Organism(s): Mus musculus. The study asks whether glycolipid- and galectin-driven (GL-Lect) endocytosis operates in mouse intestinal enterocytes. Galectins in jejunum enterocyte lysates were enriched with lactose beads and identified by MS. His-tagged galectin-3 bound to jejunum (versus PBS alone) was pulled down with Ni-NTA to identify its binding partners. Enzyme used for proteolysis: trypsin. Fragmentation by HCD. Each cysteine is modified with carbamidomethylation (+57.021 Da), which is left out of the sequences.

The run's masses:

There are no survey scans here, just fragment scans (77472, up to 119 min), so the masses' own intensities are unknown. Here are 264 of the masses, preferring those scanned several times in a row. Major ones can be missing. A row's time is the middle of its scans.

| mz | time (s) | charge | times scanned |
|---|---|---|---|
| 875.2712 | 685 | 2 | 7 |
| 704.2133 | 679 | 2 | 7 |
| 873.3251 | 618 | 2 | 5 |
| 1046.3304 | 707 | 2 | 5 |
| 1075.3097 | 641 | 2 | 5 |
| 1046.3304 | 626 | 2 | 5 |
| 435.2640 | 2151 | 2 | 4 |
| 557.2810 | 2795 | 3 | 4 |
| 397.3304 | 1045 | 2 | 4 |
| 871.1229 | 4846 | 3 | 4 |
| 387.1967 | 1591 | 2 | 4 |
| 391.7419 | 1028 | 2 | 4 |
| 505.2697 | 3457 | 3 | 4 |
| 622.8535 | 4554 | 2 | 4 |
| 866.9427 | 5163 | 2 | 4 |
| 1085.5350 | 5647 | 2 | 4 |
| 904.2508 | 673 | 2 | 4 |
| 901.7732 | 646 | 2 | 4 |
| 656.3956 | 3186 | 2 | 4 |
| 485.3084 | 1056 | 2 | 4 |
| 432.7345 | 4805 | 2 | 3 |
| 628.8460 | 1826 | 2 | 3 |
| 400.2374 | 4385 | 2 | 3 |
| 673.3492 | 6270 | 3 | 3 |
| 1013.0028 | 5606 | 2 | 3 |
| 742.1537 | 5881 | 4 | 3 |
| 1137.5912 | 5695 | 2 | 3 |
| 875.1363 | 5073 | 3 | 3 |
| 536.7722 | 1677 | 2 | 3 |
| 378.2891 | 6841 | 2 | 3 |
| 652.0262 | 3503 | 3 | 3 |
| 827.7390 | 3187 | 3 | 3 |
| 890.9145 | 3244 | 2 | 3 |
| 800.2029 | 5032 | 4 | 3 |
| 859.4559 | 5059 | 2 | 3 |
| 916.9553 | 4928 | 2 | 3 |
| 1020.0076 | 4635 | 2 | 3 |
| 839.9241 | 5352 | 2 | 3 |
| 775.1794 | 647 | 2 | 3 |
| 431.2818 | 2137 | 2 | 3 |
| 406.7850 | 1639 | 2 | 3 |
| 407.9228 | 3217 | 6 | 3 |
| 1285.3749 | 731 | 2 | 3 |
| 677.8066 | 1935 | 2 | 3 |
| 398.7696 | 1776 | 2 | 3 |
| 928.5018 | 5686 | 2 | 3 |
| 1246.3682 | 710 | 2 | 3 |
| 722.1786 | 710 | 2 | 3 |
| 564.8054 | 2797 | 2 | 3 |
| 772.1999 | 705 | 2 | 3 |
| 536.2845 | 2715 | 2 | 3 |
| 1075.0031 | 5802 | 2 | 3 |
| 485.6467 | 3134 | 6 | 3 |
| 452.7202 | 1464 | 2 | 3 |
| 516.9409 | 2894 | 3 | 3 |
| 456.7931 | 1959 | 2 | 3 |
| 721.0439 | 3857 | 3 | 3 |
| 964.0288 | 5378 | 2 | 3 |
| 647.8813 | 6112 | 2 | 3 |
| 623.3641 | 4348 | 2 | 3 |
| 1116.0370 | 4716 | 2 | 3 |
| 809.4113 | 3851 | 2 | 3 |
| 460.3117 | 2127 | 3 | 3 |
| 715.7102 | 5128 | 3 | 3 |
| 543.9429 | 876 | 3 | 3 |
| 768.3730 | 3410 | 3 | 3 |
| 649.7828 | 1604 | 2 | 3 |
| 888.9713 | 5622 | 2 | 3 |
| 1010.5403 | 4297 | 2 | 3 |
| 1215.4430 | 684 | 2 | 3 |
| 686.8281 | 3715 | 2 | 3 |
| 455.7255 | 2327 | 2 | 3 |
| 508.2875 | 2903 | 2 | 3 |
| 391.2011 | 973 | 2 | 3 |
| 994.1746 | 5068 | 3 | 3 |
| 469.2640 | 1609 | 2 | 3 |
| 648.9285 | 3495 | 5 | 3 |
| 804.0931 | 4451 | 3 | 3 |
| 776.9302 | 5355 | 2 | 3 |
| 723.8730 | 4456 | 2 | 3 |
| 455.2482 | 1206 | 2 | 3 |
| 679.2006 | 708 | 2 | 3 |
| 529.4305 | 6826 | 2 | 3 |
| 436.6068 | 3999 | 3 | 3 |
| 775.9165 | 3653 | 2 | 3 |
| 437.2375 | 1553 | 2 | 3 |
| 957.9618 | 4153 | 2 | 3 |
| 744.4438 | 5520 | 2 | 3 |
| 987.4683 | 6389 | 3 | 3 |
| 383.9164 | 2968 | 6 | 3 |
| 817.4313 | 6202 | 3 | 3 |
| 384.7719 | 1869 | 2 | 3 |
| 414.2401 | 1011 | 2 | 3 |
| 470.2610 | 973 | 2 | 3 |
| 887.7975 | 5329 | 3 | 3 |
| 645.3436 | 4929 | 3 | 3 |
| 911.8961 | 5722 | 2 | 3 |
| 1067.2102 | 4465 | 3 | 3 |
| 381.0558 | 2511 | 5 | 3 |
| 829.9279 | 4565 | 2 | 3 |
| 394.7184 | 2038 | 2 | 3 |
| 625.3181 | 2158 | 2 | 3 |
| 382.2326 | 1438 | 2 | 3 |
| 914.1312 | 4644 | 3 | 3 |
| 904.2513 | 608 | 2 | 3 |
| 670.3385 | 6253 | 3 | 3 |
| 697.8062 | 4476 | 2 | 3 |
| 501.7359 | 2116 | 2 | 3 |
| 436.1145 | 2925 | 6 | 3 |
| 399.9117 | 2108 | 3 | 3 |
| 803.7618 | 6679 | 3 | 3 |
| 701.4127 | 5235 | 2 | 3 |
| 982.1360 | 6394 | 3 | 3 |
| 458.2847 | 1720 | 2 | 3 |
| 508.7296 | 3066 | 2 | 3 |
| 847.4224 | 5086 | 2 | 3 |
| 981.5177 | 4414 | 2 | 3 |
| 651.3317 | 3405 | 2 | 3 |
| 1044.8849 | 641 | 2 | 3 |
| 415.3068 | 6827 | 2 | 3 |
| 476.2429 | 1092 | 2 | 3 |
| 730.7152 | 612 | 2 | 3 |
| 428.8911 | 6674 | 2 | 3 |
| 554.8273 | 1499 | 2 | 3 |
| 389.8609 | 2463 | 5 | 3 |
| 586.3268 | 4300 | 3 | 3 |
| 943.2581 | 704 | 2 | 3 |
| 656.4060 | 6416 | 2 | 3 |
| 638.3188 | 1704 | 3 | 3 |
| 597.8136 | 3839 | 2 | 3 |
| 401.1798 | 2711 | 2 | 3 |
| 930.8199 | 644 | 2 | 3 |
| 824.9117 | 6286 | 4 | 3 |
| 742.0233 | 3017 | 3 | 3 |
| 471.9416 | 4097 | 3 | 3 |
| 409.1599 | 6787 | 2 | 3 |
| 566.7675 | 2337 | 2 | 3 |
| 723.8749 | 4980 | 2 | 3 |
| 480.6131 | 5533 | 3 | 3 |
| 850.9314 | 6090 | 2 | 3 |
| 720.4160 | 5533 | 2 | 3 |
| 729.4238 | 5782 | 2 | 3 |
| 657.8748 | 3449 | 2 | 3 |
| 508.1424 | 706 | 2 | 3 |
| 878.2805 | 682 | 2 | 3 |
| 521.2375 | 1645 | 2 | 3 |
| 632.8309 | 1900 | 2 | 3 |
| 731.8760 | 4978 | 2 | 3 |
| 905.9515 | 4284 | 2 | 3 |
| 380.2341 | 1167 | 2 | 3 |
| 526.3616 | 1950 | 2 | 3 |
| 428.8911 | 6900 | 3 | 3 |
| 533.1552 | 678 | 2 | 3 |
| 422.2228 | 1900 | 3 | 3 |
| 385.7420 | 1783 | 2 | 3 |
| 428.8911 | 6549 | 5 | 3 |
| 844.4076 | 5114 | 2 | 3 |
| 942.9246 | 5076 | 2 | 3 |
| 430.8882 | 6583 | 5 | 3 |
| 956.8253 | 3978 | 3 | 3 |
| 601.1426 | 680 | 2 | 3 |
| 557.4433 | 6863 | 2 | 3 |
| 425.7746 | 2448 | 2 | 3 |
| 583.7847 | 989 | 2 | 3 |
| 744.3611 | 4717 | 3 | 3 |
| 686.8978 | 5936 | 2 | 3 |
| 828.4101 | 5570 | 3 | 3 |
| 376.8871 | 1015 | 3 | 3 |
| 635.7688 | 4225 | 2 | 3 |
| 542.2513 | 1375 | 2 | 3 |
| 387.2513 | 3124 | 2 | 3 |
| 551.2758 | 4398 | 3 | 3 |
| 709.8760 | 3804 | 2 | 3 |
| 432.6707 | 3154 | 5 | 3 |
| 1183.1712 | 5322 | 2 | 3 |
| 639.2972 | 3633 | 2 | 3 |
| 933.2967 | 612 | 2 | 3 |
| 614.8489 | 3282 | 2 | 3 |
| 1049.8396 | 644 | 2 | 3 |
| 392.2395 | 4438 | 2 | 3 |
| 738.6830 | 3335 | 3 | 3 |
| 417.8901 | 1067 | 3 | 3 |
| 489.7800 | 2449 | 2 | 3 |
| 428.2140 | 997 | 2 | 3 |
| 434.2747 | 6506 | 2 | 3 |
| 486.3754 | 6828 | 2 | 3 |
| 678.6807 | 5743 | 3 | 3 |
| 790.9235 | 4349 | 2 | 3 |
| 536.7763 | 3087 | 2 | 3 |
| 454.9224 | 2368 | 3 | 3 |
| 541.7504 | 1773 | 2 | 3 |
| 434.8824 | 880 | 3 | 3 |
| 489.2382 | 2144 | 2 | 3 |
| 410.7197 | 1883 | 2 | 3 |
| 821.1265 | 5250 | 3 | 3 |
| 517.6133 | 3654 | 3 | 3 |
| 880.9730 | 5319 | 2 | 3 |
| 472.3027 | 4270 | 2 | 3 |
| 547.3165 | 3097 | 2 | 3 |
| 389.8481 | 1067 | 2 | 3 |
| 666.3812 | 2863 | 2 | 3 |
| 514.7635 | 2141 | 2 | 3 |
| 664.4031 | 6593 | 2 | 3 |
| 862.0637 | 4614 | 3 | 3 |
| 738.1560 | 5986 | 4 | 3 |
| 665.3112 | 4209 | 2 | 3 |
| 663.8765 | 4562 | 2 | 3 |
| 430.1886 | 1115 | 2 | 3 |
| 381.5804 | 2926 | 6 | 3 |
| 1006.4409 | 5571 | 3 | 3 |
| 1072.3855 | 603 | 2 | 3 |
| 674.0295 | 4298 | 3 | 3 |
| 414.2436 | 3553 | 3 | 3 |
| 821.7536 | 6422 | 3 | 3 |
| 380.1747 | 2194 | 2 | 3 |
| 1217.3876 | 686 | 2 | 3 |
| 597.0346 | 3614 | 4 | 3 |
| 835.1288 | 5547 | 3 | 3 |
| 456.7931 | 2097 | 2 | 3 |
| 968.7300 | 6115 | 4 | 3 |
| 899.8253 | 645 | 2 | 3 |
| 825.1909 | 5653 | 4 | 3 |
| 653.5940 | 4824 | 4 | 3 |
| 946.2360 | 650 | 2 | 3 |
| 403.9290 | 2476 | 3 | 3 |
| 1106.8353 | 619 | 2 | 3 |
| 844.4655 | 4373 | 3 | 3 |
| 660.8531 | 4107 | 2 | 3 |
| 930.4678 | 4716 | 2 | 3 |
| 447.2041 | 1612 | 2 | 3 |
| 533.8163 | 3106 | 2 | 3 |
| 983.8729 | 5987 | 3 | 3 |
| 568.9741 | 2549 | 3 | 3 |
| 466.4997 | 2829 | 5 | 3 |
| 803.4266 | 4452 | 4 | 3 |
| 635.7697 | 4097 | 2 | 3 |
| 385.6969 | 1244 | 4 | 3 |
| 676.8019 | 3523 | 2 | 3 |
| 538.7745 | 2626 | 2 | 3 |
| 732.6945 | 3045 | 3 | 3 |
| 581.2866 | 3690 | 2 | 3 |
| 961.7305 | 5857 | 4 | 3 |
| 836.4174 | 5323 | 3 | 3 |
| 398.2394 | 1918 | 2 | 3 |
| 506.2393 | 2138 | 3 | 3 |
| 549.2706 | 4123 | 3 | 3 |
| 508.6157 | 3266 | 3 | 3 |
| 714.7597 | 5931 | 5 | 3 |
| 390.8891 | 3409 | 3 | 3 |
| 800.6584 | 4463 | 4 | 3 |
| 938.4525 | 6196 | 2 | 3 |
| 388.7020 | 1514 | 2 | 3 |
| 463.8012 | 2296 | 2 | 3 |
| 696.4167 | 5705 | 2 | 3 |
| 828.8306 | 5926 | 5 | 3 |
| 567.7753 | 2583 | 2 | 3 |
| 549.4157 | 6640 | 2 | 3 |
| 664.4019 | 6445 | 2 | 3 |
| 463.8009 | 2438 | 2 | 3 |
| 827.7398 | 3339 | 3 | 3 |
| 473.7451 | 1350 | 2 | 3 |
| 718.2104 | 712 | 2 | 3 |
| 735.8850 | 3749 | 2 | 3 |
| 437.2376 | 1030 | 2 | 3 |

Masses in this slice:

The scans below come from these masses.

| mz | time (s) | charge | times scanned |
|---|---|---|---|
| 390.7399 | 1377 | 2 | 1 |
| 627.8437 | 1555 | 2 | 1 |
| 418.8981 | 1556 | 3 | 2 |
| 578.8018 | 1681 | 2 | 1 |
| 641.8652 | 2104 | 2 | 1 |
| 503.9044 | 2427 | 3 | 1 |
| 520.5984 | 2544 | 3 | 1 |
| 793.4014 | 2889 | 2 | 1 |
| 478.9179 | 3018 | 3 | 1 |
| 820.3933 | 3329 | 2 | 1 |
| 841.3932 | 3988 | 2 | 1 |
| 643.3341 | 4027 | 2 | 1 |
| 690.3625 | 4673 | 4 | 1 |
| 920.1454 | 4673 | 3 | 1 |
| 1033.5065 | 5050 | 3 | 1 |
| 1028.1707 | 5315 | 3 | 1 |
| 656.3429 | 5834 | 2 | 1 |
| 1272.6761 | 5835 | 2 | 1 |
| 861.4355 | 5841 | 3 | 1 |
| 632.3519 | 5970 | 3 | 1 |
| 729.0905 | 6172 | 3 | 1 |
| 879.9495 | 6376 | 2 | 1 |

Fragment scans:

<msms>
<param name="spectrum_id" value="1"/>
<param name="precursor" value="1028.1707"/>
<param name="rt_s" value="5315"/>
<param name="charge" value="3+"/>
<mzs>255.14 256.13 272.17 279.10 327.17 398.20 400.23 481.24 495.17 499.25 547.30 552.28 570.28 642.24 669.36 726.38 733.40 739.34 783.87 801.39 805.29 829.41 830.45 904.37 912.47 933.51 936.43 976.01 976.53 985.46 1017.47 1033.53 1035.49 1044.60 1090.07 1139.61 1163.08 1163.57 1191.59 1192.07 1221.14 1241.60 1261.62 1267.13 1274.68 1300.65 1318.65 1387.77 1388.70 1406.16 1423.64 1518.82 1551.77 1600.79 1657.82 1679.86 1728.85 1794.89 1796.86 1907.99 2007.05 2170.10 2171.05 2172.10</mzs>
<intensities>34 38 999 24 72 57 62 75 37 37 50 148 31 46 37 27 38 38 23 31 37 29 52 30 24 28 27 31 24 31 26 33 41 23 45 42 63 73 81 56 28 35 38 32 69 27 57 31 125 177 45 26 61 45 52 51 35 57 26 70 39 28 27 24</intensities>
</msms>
ID: YDTDFYVLDKYPLAVRPFYTMPDPR
Estimated probability: 0.90
Peaks accounted for: y2-NH3 at 255.14, y2 at 272.17, b2 at 279.10, b4 at 495.17, b5 at 642.24, b6 at 805.29, y14^2+ at 830.45, b7 at 904.37, y16^2+ at 976.01, b8 at 1017.47, y17^2+ at 1033.53, y18^2+ at 1090.07, y19^2+ at 1139.61, y20^2+ at 1221.14, y10-H2O at 1261.62, b23^2+ at 1406.16, b11 at 1423.64

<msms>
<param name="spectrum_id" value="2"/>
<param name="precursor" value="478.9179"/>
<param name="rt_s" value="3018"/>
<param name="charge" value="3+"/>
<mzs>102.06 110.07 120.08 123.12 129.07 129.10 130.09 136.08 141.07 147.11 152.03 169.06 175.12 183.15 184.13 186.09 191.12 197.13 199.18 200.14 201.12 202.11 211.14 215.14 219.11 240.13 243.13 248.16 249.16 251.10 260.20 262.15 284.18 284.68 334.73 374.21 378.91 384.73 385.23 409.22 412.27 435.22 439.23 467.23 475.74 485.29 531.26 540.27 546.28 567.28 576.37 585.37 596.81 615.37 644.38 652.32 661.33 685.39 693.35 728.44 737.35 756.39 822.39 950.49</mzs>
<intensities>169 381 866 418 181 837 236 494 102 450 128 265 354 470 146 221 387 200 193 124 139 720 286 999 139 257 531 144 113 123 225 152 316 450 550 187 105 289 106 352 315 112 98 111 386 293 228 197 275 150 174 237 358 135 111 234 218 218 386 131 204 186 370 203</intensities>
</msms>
ID: LELEKEFHFSR
Estimated probability: 0.99
Peaks accounted for: immonium E at 102.06, immonium H at 110.07, immonium F at 120.08, y1 at 175.12, a2 at 215.14, b2 at 243.13, y2 at 262.15, y3 at 409.22, y7-NH3^2+ at 467.23, y7^2+ at 475.74, y8-H2O^2+ at 531.26, y8^2+ at 540.27, y4 at 546.28, y9^2+ at 596.81, y10-H2O^2+ at 652.32, y10^2+ at 661.33, y5 at 693.35, y6 at 822.39, y7 at 950.49

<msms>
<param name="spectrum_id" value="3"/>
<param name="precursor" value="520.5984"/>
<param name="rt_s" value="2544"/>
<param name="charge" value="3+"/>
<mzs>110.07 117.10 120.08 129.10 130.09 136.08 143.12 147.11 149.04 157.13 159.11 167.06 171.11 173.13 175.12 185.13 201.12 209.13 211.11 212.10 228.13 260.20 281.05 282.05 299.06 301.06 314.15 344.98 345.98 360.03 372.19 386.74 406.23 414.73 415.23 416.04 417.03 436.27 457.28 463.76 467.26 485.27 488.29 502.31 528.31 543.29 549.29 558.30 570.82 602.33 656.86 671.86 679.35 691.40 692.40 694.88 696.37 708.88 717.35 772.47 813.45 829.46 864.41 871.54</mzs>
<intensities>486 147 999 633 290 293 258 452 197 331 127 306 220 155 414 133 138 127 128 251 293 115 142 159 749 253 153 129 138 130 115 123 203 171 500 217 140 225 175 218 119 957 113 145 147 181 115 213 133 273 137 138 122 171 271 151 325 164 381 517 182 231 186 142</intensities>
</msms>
ID: KGEGLPNFDNNNIK
Estimated probability: 0.99
Peaks accounted for: immonium F at 120.08, y1-H2O at 129.10, y1-NH3 at 130.09, y1 at 147.11, y2 at 260.20, b4 at 372.19, a5 at 457.28, b5-H2O at 467.26, b5 at 485.27, y5 at 602.33, b7-NH3 at 679.35, b7 at 696.37, y6 at 717.35, y7 at 864.41

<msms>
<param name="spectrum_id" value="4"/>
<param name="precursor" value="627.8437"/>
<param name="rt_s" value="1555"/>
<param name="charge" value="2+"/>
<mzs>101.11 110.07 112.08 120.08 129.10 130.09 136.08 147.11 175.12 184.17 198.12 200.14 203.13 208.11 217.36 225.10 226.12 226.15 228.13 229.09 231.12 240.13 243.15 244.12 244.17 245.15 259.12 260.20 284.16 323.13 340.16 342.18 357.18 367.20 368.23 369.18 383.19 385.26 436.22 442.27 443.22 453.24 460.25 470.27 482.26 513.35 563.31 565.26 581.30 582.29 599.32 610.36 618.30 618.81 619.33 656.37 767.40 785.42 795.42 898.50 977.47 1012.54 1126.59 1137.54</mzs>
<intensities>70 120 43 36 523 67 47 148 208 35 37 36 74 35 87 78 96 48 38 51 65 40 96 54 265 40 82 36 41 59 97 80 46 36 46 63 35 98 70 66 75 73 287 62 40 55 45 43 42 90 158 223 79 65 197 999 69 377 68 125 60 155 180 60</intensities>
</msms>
ID: KNNLEPVPSTR
Estimated probability: 0.99
Peaks accounted for: a1 at 101.11, y1 at 175.12, internal NL-CO at 200.14, b2-NH3 at 226.12, internal NL at 228.13, internal NN at 229.09, b2 at 243.15, internal VPS at 284.16, b3-NH3 at 340.16, internal NNL at 342.18, b3 at 357.18, a4 at 442.27, y4-NH3 at 443.22, b4-NH3 at 453.24, y4 at 460.25, b4 at 470.27, internal PVPST at 482.26, b5-H2O at 581.30, b5-NH3 at 582.29, b5 at 599.32, precursor-NH3^2+ at 619.33, y6 at 656.37, y7-H2O at 767.40, y7 at 785.42, y8 at 898.50, y9 at 1012.54, y10 at 1126.59

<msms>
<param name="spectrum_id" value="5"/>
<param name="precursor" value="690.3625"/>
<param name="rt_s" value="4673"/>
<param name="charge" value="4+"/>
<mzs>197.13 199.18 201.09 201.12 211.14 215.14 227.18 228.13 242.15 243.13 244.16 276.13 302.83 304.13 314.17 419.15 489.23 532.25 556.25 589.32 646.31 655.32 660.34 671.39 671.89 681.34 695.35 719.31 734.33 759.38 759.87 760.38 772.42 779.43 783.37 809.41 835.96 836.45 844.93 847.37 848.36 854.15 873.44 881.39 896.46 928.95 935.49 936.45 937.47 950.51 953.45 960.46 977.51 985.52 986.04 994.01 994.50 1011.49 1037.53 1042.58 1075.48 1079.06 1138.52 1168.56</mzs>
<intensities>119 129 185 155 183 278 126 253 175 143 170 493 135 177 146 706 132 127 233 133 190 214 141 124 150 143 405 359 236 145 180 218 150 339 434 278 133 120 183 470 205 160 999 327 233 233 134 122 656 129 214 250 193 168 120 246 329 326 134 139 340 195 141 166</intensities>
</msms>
ID: TSSNVLGIIQGAVEPDRYVIYGNHR
Estimated probability: 0.99
Peaks accounted for: internal GAV at 228.13, b5 at 489.23, internal PDRY at 532.25, y9^2+ at 589.32, y5 at 646.31, y11^2+ at 695.35, y6 at 759.38, y12^2+ at 759.87, b8 at 772.42, y13^2+ at 809.41, y14^2+ at 844.93, y15^2+ at 873.44, y16-NH3^2+ at 928.95, y16^2+ at 937.47, y17^2+ at 994.01, y19^2+ at 1079.06

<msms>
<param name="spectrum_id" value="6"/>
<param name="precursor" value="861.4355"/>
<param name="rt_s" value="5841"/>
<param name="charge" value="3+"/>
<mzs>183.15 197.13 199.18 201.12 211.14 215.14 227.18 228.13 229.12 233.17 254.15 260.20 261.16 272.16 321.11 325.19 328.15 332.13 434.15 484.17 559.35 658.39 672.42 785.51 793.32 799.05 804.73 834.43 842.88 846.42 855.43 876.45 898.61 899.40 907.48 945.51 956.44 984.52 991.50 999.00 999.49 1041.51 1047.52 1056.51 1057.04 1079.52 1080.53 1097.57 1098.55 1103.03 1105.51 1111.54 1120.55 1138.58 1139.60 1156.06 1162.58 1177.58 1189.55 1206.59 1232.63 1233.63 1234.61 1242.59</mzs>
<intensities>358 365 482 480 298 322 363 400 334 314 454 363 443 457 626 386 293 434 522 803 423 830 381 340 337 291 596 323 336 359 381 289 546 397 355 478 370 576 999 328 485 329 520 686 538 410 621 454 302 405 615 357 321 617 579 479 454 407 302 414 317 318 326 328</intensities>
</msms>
ID: VATAQDDITGDGTTSNVLIIGELLK and a calcium ion in place of two protons (+37.947 Da), position not fixed by the fragments
Estimated probability: 0.40
Peaks accounted for: b3-H2O at 254.15, y2 at 260.20, b3 at 272.16, b4-H2O at 325.19, y5 at 559.35, y6 at 672.42, y7 at 785.51, y23^3+ at 804.73, y16^2+ at 834.43, precursor-H2O^3+ at 855.43, y17-NH3^2+ at 876.45, y8 at 898.61, y19^2+ at 999.00, y19^2+ isotope at 999.49, y20-H2O^2+ at 1047.52, y20^2+ at 1056.51, y21-H2O^2+ at 1111.54, y21^2+ at 1120.55, y22^2+ at 1156.06, y23^2+ at 1206.59

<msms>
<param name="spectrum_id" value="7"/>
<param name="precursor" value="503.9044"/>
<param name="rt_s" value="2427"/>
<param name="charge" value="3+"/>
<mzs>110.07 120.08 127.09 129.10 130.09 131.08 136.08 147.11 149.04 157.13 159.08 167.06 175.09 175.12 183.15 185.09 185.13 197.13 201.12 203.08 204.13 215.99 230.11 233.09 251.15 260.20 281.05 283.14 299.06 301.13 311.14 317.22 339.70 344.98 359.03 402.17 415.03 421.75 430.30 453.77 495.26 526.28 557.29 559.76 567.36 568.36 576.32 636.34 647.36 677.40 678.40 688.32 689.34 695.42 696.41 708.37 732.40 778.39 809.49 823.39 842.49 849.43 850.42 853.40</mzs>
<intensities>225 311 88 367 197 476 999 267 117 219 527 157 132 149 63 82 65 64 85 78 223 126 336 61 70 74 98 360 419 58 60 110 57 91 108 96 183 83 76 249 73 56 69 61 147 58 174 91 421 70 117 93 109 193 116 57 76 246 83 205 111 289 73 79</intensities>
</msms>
ID: YDIAGHSGDGYNIK
Estimated probability: 0.90
Peaks accounted for: immonium H at 110.07, y1-H2O at 129.10, y1-NH3 at 130.09, immonium Y at 136.08, y1 at 147.11, y2 at 260.20, y11^2+ at 559.76, y8 at 853.40
Apparently also in the isolation window: YFQHLLGK/2 at m/z 503.28, with y2 at 204.13, b2 at 311.14, y3 at 317.22, y4 at 430.30, y5 at 567.36, b5 at 689.34, y6 at 695.42, y7 at 842.49

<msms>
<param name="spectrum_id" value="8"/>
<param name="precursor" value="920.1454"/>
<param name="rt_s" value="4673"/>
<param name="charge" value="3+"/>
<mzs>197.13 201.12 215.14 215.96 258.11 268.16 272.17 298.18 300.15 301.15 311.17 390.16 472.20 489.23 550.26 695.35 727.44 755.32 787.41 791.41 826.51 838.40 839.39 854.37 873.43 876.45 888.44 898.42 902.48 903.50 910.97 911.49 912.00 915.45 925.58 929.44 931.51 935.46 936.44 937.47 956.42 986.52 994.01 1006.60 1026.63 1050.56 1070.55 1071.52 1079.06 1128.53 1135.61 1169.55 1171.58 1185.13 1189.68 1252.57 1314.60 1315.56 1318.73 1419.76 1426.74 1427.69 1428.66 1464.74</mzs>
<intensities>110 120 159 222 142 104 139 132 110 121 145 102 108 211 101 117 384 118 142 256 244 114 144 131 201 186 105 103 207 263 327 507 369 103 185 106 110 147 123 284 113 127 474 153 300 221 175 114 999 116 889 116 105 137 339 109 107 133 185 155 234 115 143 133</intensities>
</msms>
Same neutral mass as scan 5, at another charge and at about the same time. Shared peaks include scan 5's b5, y11^2+, y15^2+, y16^2+, y17^2+ and y19^2+.
ID: TSSNVLGIIQGAVEPDRYVIYGNHR
Estimated probability: 0.90
Peaks accounted for: b3-H2O at 258.11, internal AVE at 300.15, internal SNV at 301.15, b4 at 390.16, b5-NH3 at 472.20, b5 at 489.23, y11^2+ at 695.35, y15^2+ at 873.43, y16^2+ at 937.47, y17^2+ at 994.01, y18^2+ at 1050.56, y19-NH3^2+ at 1070.55, y19^2+ at 1079.06, y20^2+ at 1135.61, y21^2+ at 1185.13

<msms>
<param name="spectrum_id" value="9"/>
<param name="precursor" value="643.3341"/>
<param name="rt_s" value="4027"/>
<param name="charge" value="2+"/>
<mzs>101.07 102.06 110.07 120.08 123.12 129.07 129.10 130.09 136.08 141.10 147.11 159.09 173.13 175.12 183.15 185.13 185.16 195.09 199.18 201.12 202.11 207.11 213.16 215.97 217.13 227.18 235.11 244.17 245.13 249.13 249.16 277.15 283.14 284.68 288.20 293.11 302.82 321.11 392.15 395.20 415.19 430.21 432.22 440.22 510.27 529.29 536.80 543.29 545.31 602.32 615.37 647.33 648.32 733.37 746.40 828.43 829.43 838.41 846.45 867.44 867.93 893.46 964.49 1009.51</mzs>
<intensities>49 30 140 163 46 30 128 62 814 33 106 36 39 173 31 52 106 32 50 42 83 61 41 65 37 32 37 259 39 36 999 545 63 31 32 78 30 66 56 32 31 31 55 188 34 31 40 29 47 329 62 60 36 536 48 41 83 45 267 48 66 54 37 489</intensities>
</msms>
ID: YIYIMGIQER
Estimated probability: 0.99
Peaks accounted for: immonium Q at 101.07, immonium E at 102.06, immonium Y at 136.08, y1 at 175.12, a2 at 249.16, b2 at 277.15, y3-NH3 at 415.19, internal MGIQ at 430.21, y3 at 432.22, b3 at 440.22, y4 at 545.31, y5 at 602.32, y6 at 733.37, y7 at 846.45, b8-H2O at 964.49, y8 at 1009.51

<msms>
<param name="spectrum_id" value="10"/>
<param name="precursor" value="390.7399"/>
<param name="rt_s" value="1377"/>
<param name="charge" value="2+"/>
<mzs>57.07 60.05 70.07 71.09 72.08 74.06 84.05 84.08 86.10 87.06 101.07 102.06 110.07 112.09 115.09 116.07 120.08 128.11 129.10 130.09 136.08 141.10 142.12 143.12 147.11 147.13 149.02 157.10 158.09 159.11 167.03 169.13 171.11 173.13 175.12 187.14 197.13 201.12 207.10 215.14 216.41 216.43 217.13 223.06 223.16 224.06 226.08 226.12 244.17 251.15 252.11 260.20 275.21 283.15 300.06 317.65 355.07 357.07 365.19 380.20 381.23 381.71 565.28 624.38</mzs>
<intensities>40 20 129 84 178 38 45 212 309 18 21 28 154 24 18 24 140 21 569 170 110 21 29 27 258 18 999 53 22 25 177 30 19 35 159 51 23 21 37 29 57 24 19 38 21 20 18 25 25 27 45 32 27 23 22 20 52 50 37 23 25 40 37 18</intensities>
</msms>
ID: GVNHLLK
Estimated probability: 0.70
Peaks accounted for: immonium V at 72.08, immonium K-NH3 at 84.08, immonium L/I at 86.10, immonium N at 87.06, immonium H at 110.07, a2 at 129.10, y1-NH3 at 130.09, y1 at 147.11, b2 at 157.10, y2 at 260.20, internal NHL at 365.19, y5 at 624.38

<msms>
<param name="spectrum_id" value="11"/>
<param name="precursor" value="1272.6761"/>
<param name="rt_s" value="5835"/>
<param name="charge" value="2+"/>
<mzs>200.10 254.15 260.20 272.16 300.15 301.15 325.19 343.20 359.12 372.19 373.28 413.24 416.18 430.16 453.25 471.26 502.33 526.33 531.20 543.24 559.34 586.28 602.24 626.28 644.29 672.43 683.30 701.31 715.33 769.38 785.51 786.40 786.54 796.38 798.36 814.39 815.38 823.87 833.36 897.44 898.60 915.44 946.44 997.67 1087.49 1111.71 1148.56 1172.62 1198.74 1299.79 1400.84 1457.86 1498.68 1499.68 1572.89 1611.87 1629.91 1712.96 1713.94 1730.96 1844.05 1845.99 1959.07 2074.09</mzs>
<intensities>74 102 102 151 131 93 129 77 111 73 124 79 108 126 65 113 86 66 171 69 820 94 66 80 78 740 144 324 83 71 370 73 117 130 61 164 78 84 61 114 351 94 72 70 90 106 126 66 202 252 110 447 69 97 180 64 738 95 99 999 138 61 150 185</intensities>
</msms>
ID: VATAQDDITGDGTTSNVLIIGELLK
Estimated probability: 0.99
Peaks accounted for: internal AQ at 200.10, b3-H2O at 254.15, y2 at 260.20, b3 at 272.16, internal IGE at 300.15, internal TAQ at 301.15, b4-H2O at 325.19, b4 at 343.20, internal QDD at 359.12, internal ATAQ at 372.19, y3 at 373.28, internal IIGE at 413.24, internal TAQD at 416.18, internal AQDD at 430.16, b5-H2O at 453.25, b5 at 471.26, y4 at 502.33, y5 at 559.34, b6 at 586.28, y6 at 672.43, b7-H2O at 683.30, b7 at 701.31, y7 at 785.51, a8 at 786.40, b8-H2O at 796.38, b8 at 814.39, b9-H2O at 897.44, y8 at 898.60, b9 at 915.44, y9 at 997.67, b11 at 1087.49, y10 at 1111.71, y11 at 1198.74, y12 at 1299.79, y13 at 1400.84, y14 at 1457.86, y15 at 1572.89, y16 at 1629.91, y17-H2O at 1712.96, y17-NH3 at 1713.94, y17 at 1730.96, y18 at 1844.05, y19 at 1959.07, y20 at 2074.09

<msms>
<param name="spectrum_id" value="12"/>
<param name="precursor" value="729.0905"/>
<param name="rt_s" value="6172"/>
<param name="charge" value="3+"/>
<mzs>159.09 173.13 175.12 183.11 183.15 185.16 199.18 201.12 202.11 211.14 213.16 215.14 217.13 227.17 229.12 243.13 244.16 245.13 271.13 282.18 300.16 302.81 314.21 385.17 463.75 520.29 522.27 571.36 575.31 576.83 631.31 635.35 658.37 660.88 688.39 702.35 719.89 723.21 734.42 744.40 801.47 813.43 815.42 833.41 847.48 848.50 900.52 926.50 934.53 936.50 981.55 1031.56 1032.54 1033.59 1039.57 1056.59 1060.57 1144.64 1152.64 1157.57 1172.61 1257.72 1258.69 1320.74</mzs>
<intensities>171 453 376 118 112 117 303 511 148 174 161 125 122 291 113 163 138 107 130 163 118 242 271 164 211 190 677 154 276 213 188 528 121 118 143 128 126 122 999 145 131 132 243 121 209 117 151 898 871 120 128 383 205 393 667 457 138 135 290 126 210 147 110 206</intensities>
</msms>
ID: RTLLSPEEILVSIVIPYSR
Estimated probability: 0.99
Peaks accounted for: internal LS-CO at 173.13, y1 at 175.12, internal LS-H2O at 183.11, internal IP-CO at 183.15, internal LV-CO at 185.16, internal LL-CO at 199.18, internal LS at 201.12, internal IP at 211.14, internal LV at 213.16, internal TL at 215.14, internal LL at 227.17, internal EI at 243.13, y2-NH3 at 245.13, internal LLS at 314.21, b8^2+ at 463.75, b9^2+ at 520.29, y4 at 522.27, b5 at 571.36, b10^2+ at 576.83, y5 at 635.35, b12-H2O^2+ at 660.88, y6 at 734.42, b8 at 926.50, y8 at 934.53, y9 at 1033.59, b9 at 1039.57, b10 at 1152.64, b12-H2O at 1320.74

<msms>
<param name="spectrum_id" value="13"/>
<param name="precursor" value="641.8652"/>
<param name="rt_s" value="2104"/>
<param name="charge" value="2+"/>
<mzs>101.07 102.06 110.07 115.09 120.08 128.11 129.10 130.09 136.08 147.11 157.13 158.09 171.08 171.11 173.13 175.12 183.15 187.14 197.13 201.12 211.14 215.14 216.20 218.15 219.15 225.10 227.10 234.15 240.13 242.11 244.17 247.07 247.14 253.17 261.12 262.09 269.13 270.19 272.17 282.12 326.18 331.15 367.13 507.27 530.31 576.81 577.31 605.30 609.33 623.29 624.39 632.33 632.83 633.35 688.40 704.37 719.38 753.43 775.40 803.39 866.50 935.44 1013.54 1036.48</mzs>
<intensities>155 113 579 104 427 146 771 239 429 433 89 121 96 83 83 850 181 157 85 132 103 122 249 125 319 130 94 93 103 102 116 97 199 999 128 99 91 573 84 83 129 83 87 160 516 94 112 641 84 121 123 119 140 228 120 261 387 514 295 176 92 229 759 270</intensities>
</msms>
ID: IRPISADLNQR
Estimated probability: 0.98
Peaks accounted for: immonium Q at 101.07, y1-NH3 at 158.09, y1 at 175.12, b2-NH3 at 253.17, b2 at 270.19, y9^2+ at 507.27, y4 at 530.31, y10-NH3^2+ at 576.81, y10-NH3^2+ isotope at 577.31, precursor-NH3^2+ at 633.35, b7 at 753.43, y7 at 803.39, b8 at 866.50, y9 at 1013.54

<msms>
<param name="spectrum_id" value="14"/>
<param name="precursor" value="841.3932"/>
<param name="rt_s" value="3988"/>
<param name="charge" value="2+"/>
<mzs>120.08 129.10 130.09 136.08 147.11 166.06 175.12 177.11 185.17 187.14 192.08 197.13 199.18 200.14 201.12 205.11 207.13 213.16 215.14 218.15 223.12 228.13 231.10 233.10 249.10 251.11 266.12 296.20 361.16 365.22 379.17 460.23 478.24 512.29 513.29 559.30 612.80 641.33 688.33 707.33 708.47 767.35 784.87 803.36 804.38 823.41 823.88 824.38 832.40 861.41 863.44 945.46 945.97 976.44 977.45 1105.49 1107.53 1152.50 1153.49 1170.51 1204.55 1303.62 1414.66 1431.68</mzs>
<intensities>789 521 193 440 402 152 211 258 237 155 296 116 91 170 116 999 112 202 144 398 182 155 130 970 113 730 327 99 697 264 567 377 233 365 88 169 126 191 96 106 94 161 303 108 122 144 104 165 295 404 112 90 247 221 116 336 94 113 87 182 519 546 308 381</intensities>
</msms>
ID: [+42.0106]-AHQVVEDGYEFFAK
Estimated probability: 0.85
Peaks accounted for: immonium F at 120.08, y1-H2O at 129.10, y1-NH3 at 130.09, immonium Y at 136.08, y1 at 147.11, y2-H2O at 200.14, y2-NH3 at 201.12, y2 at 218.15, a2 at 223.12, internal QV at 228.13, b2-H2O at 233.10, b2 at 251.11, internal HQ at 266.12, b3-H2O at 361.16, y3 at 365.22, b3 at 379.17, b4-H2O at 460.23, b4 at 478.24, y4 at 512.29, b5-H2O at 559.30, y5 at 641.33, b6-H2O at 688.33, y12-H2O^2+ at 707.33, y13^2+ at 784.87, b7-H2O at 803.36, y6 at 804.38, precursor-H2O^2+ at 832.40, y7 at 861.41, y8 at 976.44, y9 at 1105.49, b10-H2O at 1152.50, b10-NH3 at 1153.49, b10 at 1170.51, y10 at 1204.55, y11 at 1303.62, y12-NH3 at 1414.66, y12 at 1431.68

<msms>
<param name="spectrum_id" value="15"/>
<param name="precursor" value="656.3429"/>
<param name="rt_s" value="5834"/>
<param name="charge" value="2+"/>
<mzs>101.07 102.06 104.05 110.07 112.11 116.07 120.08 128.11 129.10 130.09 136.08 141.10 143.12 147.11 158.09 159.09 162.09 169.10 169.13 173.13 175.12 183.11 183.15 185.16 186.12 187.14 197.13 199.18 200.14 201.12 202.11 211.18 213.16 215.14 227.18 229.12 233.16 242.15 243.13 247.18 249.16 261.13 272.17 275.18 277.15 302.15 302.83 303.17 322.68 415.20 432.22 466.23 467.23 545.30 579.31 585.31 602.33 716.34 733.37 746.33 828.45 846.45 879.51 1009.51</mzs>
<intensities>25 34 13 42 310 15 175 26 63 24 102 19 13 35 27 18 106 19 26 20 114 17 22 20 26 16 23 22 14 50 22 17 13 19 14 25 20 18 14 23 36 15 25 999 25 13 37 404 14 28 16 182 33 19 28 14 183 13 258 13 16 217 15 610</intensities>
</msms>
Against scan 9, this peptide measures about 26.02 Da heavier. Recurring here: that scan's y1, y3, y4, y5, y6, y7 and y8. Shifted by that mass: scan 9's b2 to 303.17, b3 to 466.23.
ID: [+26.0157]-YIYIMGIQER
Estimated probability: 0.85
Peaks accounted for: immonium Q at 101.07, immonium E at 102.06, immonium M at 104.05, immonium Y at 136.08, y1-NH3 at 158.09, a1 at 162.09, y1 at 175.12, internal IQ at 242.15, internal IY-CO at 249.16, a2 at 275.18, internal IY at 277.15, internal IMG at 302.15, b2 at 303.17, y3-NH3 at 415.20, y3 at 432.22, b3 at 466.23, y4 at 545.30, b4 at 579.31, y5 at 602.33, y6-NH3 at 716.34, y6 at 733.37, y7-H2O at 828.45, y7 at 846.45, y8 at 1009.51

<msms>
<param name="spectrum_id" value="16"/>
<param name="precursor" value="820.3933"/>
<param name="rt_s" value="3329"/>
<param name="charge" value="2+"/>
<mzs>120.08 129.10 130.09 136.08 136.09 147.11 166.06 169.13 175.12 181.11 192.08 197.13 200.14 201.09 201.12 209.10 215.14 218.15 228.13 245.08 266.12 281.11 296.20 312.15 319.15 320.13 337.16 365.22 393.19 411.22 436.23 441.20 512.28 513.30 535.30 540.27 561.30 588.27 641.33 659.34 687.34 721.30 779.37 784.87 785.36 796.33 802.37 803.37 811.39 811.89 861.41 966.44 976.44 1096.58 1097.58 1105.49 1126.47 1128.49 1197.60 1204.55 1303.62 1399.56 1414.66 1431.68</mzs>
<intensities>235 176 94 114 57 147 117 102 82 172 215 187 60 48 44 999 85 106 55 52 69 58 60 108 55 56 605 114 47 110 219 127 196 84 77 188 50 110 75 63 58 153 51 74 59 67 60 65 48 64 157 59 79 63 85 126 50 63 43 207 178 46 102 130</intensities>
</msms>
Relative to scan 14, the neutral mass is about 42.00 Da lighter. Shared peaks include scan 14's y5, y7, y8, y9, y10, y11, y12 and y13^2+. Moved by the same mass: scan 14's b10 to 1128.49.
ID: AHQVVEDGYEFFAK
Estimated probability: 0.99
Peaks accounted for: immonium F at 120.08, y1-H2O at 129.10, y1-NH3 at 130.09, immonium Y at 136.08, y1 at 147.11, a2 at 181.11, y2-H2O at 200.14, y2-NH3 at 201.12, b2 at 209.10, y2 at 218.15, internal QV at 228.13, internal ED at 245.08, internal HQ at 266.12, b3-H2O at 319.15, b3-NH3 at 320.13, b3 at 337.16, y3 at 365.22, b4 at 436.23, y4 at 512.28, b5 at 535.30, y5 at 641.33, b7 at 779.37, y13^2+ at 784.87, precursor-H2O^2+ at 811.39, precursor-H2O^2+ isotope at 811.89, y7 at 861.41, y8 at 976.44, y9 at 1105.49, b10 at 1128.49, y10 at 1204.55, y11 at 1303.62, y12-NH3 at 1414.66, y12 at 1431.68

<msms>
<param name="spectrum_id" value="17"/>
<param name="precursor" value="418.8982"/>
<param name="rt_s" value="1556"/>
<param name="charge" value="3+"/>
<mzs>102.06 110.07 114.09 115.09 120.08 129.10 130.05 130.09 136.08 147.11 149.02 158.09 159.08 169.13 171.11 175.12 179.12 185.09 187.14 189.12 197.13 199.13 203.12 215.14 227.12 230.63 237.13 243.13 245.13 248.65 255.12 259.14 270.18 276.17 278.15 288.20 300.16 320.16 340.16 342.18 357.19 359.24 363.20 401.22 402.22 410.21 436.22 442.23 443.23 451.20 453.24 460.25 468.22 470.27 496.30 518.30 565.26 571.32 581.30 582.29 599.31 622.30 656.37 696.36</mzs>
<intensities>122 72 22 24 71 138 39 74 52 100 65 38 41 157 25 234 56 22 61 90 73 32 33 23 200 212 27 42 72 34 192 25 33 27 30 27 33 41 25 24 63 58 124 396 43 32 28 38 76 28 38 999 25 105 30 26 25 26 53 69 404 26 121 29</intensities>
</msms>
Same neutral mass as scan 4, in a different charge state and at about the same time. Recurring here: that scan's b3, b4, b5, y1, y4 and y6.
ID: KNNLEPVPSTR
Estimated probability: 0.99
Peaks accounted for: immonium E at 102.06, y1-NH3 at 158.09, internal PV-CO at 169.13, y1 at 175.12, internal PS at 185.09, internal PV at 197.13, internal LE-CO at 215.14, y4^2+ at 230.63, internal LE at 243.13, y2-NH3 at 259.14, y2 at 276.17, b5^2+ at 300.16, b3-NH3 at 340.16, internal NNL at 342.18, b3 at 357.19, y3 at 363.20, y4-NH3 at 443.23, b4-NH3 at 453.24, y4 at 460.25, b4 at 470.27, a5 at 571.32, b5-H2O at 581.30, b5-NH3 at 582.29, b5 at 599.31, y6 at 656.37

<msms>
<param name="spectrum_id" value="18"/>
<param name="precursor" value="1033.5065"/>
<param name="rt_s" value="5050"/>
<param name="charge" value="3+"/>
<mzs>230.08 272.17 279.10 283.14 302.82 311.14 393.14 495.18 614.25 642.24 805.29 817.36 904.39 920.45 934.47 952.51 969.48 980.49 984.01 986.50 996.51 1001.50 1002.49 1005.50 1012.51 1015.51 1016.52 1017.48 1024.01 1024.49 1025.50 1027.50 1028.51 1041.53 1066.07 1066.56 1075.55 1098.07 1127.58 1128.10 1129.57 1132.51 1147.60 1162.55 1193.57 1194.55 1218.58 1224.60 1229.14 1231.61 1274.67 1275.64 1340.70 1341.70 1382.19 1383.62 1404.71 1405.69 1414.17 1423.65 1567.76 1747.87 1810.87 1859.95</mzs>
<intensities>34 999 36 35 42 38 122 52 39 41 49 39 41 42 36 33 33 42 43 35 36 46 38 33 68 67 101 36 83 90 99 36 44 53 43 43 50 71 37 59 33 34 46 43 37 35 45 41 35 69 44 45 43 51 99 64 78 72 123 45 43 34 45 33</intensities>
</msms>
Compared with scan 1, the neutral mass is about 16.01 Da heavier. The peaks in common include that scan's b2, b4, b5, b7, b11 and y2. Moved by the same mass, divided by the ion's charge: that scan's b23^2+ to 1414.17, y16^2+ to 984.01, y17^2+ to 1041.53, y18^2+ to 1098.07, y19^2+ to 1147.60.
ID: YDTDFYVLDKYPLAVRPFYTM[+15.9949]PDPR
Estimated probability: 0.90
Peaks accounted for: y2 at 272.17, b2 at 279.10, internal FY-CO at 283.14, internal FY at 311.14, b4 at 495.18, a5 at 614.25, b5 at 642.24, b7 at 904.39, b16^2+ at 980.49, y16^2+ at 984.01, precursor-H2O^3+ at 1027.50, y17^2+ at 1041.53, y18-CH4SO^2+ at 1066.07, y18^2+ at 1098.07, y19^2+ at 1147.60, y20^2+ at 1229.14, b23^2+ at 1414.17, b11 at 1423.65

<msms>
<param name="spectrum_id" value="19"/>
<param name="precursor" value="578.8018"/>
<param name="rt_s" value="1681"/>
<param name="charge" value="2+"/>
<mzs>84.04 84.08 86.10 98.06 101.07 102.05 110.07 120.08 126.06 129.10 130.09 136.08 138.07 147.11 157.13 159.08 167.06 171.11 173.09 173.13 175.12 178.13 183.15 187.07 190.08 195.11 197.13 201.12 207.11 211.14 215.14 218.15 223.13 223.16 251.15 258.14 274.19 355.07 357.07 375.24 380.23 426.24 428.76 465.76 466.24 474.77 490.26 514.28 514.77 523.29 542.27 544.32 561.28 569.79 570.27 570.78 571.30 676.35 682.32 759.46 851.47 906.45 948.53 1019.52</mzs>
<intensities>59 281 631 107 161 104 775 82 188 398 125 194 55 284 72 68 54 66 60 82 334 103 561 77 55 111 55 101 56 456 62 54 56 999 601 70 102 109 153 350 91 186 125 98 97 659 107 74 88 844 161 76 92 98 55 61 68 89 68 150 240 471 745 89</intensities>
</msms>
ID: HITESVN[+0.9840]SIR
Estimated probability: 0.99
Peaks accounted for: immonium E-H2O at 84.04, immonium L/I at 86.10, immonium E at 102.05, immonium H at 110.07, y1 at 175.12, a2 at 223.16, b2 at 251.15, y3 at 375.24, y4 at 490.26, precursor-H2O^2+ at 569.79, y6 at 676.35, y8 at 906.45, y9 at 1019.52

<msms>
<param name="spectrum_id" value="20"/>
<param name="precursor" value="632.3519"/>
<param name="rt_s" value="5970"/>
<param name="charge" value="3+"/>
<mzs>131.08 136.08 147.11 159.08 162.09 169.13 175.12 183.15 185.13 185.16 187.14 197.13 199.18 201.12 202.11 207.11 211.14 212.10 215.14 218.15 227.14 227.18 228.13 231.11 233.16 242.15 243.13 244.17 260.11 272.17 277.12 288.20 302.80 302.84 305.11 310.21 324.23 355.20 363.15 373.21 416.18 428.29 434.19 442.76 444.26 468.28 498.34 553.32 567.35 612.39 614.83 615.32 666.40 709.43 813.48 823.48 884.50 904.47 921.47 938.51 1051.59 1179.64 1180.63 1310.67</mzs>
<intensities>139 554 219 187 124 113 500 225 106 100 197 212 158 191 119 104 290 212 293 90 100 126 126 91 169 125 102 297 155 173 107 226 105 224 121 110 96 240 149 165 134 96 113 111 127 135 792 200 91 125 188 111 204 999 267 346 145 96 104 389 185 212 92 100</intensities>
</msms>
ID: SALTLVMGALDNPNPILR
Estimated probability: 0.99
Peaks accounted for: a2 at 131.08, b2 at 159.08, y1 at 175.12, internal PI-CO at 183.15, internal AL at 185.13, internal LT-CO at 187.14, internal LT-H2O at 197.13, internal IL-CO at 199.18, internal PI at 211.14, internal NP at 212.10, internal LT at 215.14, internal IL at 227.18, internal VM at 231.11, internal GAL at 242.15, a3 at 244.17, internal MGA at 260.11, y2 at 288.20, internal PIL at 324.23, b4-H2O at 355.20, b4 at 373.21, b5-H2O at 468.28, y4 at 498.34, b6-H2O at 567.35, y5 at 612.39, y6 at 709.43, y7 at 823.48, y8-NH3 at 921.47, y8 at 938.51, y9 at 1051.59, y11 at 1179.64

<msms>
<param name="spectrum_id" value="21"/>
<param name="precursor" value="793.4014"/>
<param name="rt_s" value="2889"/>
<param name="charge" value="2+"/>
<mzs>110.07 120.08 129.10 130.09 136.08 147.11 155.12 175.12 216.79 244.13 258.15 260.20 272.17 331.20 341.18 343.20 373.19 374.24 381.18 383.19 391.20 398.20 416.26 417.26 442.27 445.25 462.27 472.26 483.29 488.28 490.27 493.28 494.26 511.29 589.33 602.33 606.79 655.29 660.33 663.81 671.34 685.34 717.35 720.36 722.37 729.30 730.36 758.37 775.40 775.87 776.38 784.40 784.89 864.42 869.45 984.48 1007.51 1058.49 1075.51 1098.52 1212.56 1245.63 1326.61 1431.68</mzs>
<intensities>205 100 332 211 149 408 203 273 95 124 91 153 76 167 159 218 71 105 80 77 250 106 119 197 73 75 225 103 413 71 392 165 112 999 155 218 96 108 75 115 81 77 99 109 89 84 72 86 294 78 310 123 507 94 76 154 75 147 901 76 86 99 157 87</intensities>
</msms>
Compared with scan 3, the neutral mass is about 26.01 Da heavier. Shared peaks include scan 3's y1, y2, y5, y6 and y7. Moved by the same mass: scan 3's b4 to 398.20, b5 to 511.29.
ID: [+26.0157]-KGEGLPNFDNNNIK
Estimated probability: 0.90
Peaks accounted for: immonium F at 120.08, y1-H2O at 129.10, y1-NH3 at 130.09, y1 at 147.11, b1 at 155.12, y2 at 260.20, b3 at 341.18, y3 at 374.24, b4-NH3 at 381.18, b4 at 398.20, internal LPNF at 472.26, a5 at 483.29, y4 at 488.28, b5-H2O at 493.28, b5-NH3 at 494.26, b5 at 511.29, y5 at 602.33, b11^2+ at 606.79, b12-NH3^2+ at 655.29, b12^2+ at 663.81, y6 at 717.35, precursor-H2O^2+ at 784.40, precursor-NH3^2+ at 784.89, y7 at 864.42, b8 at 869.45, b9 at 984.48, y9-NH3 at 1058.49, y9 at 1075.51, b10 at 1098.52, b11 at 1212.56, y11 at 1245.63, b12 at 1326.61, y13 at 1431.68

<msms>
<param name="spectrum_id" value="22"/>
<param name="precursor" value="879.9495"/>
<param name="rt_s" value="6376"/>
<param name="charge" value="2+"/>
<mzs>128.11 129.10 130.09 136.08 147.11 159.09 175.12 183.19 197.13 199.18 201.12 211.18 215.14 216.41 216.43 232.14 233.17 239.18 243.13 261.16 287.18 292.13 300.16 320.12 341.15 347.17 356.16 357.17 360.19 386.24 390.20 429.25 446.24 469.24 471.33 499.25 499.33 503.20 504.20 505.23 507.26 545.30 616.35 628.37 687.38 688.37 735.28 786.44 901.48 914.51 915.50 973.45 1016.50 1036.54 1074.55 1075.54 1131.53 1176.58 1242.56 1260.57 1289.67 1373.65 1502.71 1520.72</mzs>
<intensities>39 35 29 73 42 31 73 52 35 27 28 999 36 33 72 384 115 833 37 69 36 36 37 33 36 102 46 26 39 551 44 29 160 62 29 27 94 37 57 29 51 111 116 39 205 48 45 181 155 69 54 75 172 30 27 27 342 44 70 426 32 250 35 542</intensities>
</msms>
ID: [+26.0157]-VIFLEDDDVAAVVDGR
Estimated probability: 0.85
Peaks accounted for: y1 at 175.12, a2 at 211.18, internal LE-CO at 215.14, y2 at 232.14, internal IF-CO at 233.17, b2 at 239.18, internal LE at 243.13, internal IF at 261.16, y3 at 347.17, b3 at 386.24, internal FLE at 390.20, y4 at 446.24, a4 at 471.33, b4 at 499.33, internal FLED at 505.23, y5 at 545.30, y6 at 616.35, b5 at 628.37, y7 at 687.38, y8 at 786.44, y9 at 901.48, b8 at 973.45, y10 at 1016.50, y11 at 1131.53, y12-H2O at 1242.56, y12 at 1260.57, y13 at 1373.65, y14-H2O at 1502.71, y14 at 1520.72

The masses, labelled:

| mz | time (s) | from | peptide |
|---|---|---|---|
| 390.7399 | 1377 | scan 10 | GVNHLLK (uncertain) |
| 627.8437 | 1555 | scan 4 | KNNLEPVPSTR |
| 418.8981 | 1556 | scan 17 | KNNLEPVPSTR |
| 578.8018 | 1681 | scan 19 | HITESVN[+0.9840]SIR |
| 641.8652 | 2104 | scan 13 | IRPISADLNQR |
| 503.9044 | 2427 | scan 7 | YDIAGHSGDGYNIK |
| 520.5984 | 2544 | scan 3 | KGEGLPNFDNNNIK |
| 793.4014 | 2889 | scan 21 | [+26.0157]-KGEGLPNFDNNNIK |
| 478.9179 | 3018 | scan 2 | LELEKEFHFSR |
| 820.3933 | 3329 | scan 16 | AHQVVEDGYEFFAK |
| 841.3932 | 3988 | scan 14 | [+42.0106]-AHQVVEDGYEFFAK |
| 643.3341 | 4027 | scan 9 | YIYIMGIQER |
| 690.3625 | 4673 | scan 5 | TSSNVLGIIQGAVEPDRYVIYGNHR |
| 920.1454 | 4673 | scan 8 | TSSNVLGIIQGAVEPDRYVIYGNHR |
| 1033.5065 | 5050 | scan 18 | YDTDFYVLDKYPLAVRPFYTM[+15.9949]PDPR |
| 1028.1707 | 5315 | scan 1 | YDTDFYVLDKYPLAVRPFYTMPDPR |
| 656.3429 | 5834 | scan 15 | [+26.0157]-YIYIMGIQER |
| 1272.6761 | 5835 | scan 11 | VATAQDDITGDGTTSNVLIIGELLK |
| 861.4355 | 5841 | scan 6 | VATAQDDITGDGTTSNVLIIGELLK, carrying a calcium ion in place of two protons (+37.947 Da) at an undetermined site (only a guess) |
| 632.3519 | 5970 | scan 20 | SALTLVMGALDNPNPILR |
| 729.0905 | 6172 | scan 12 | RTLLSPEEILVSIVIPYSR |
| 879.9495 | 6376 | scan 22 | [+26.0157]-VIFLEDDDVAAVVDGR |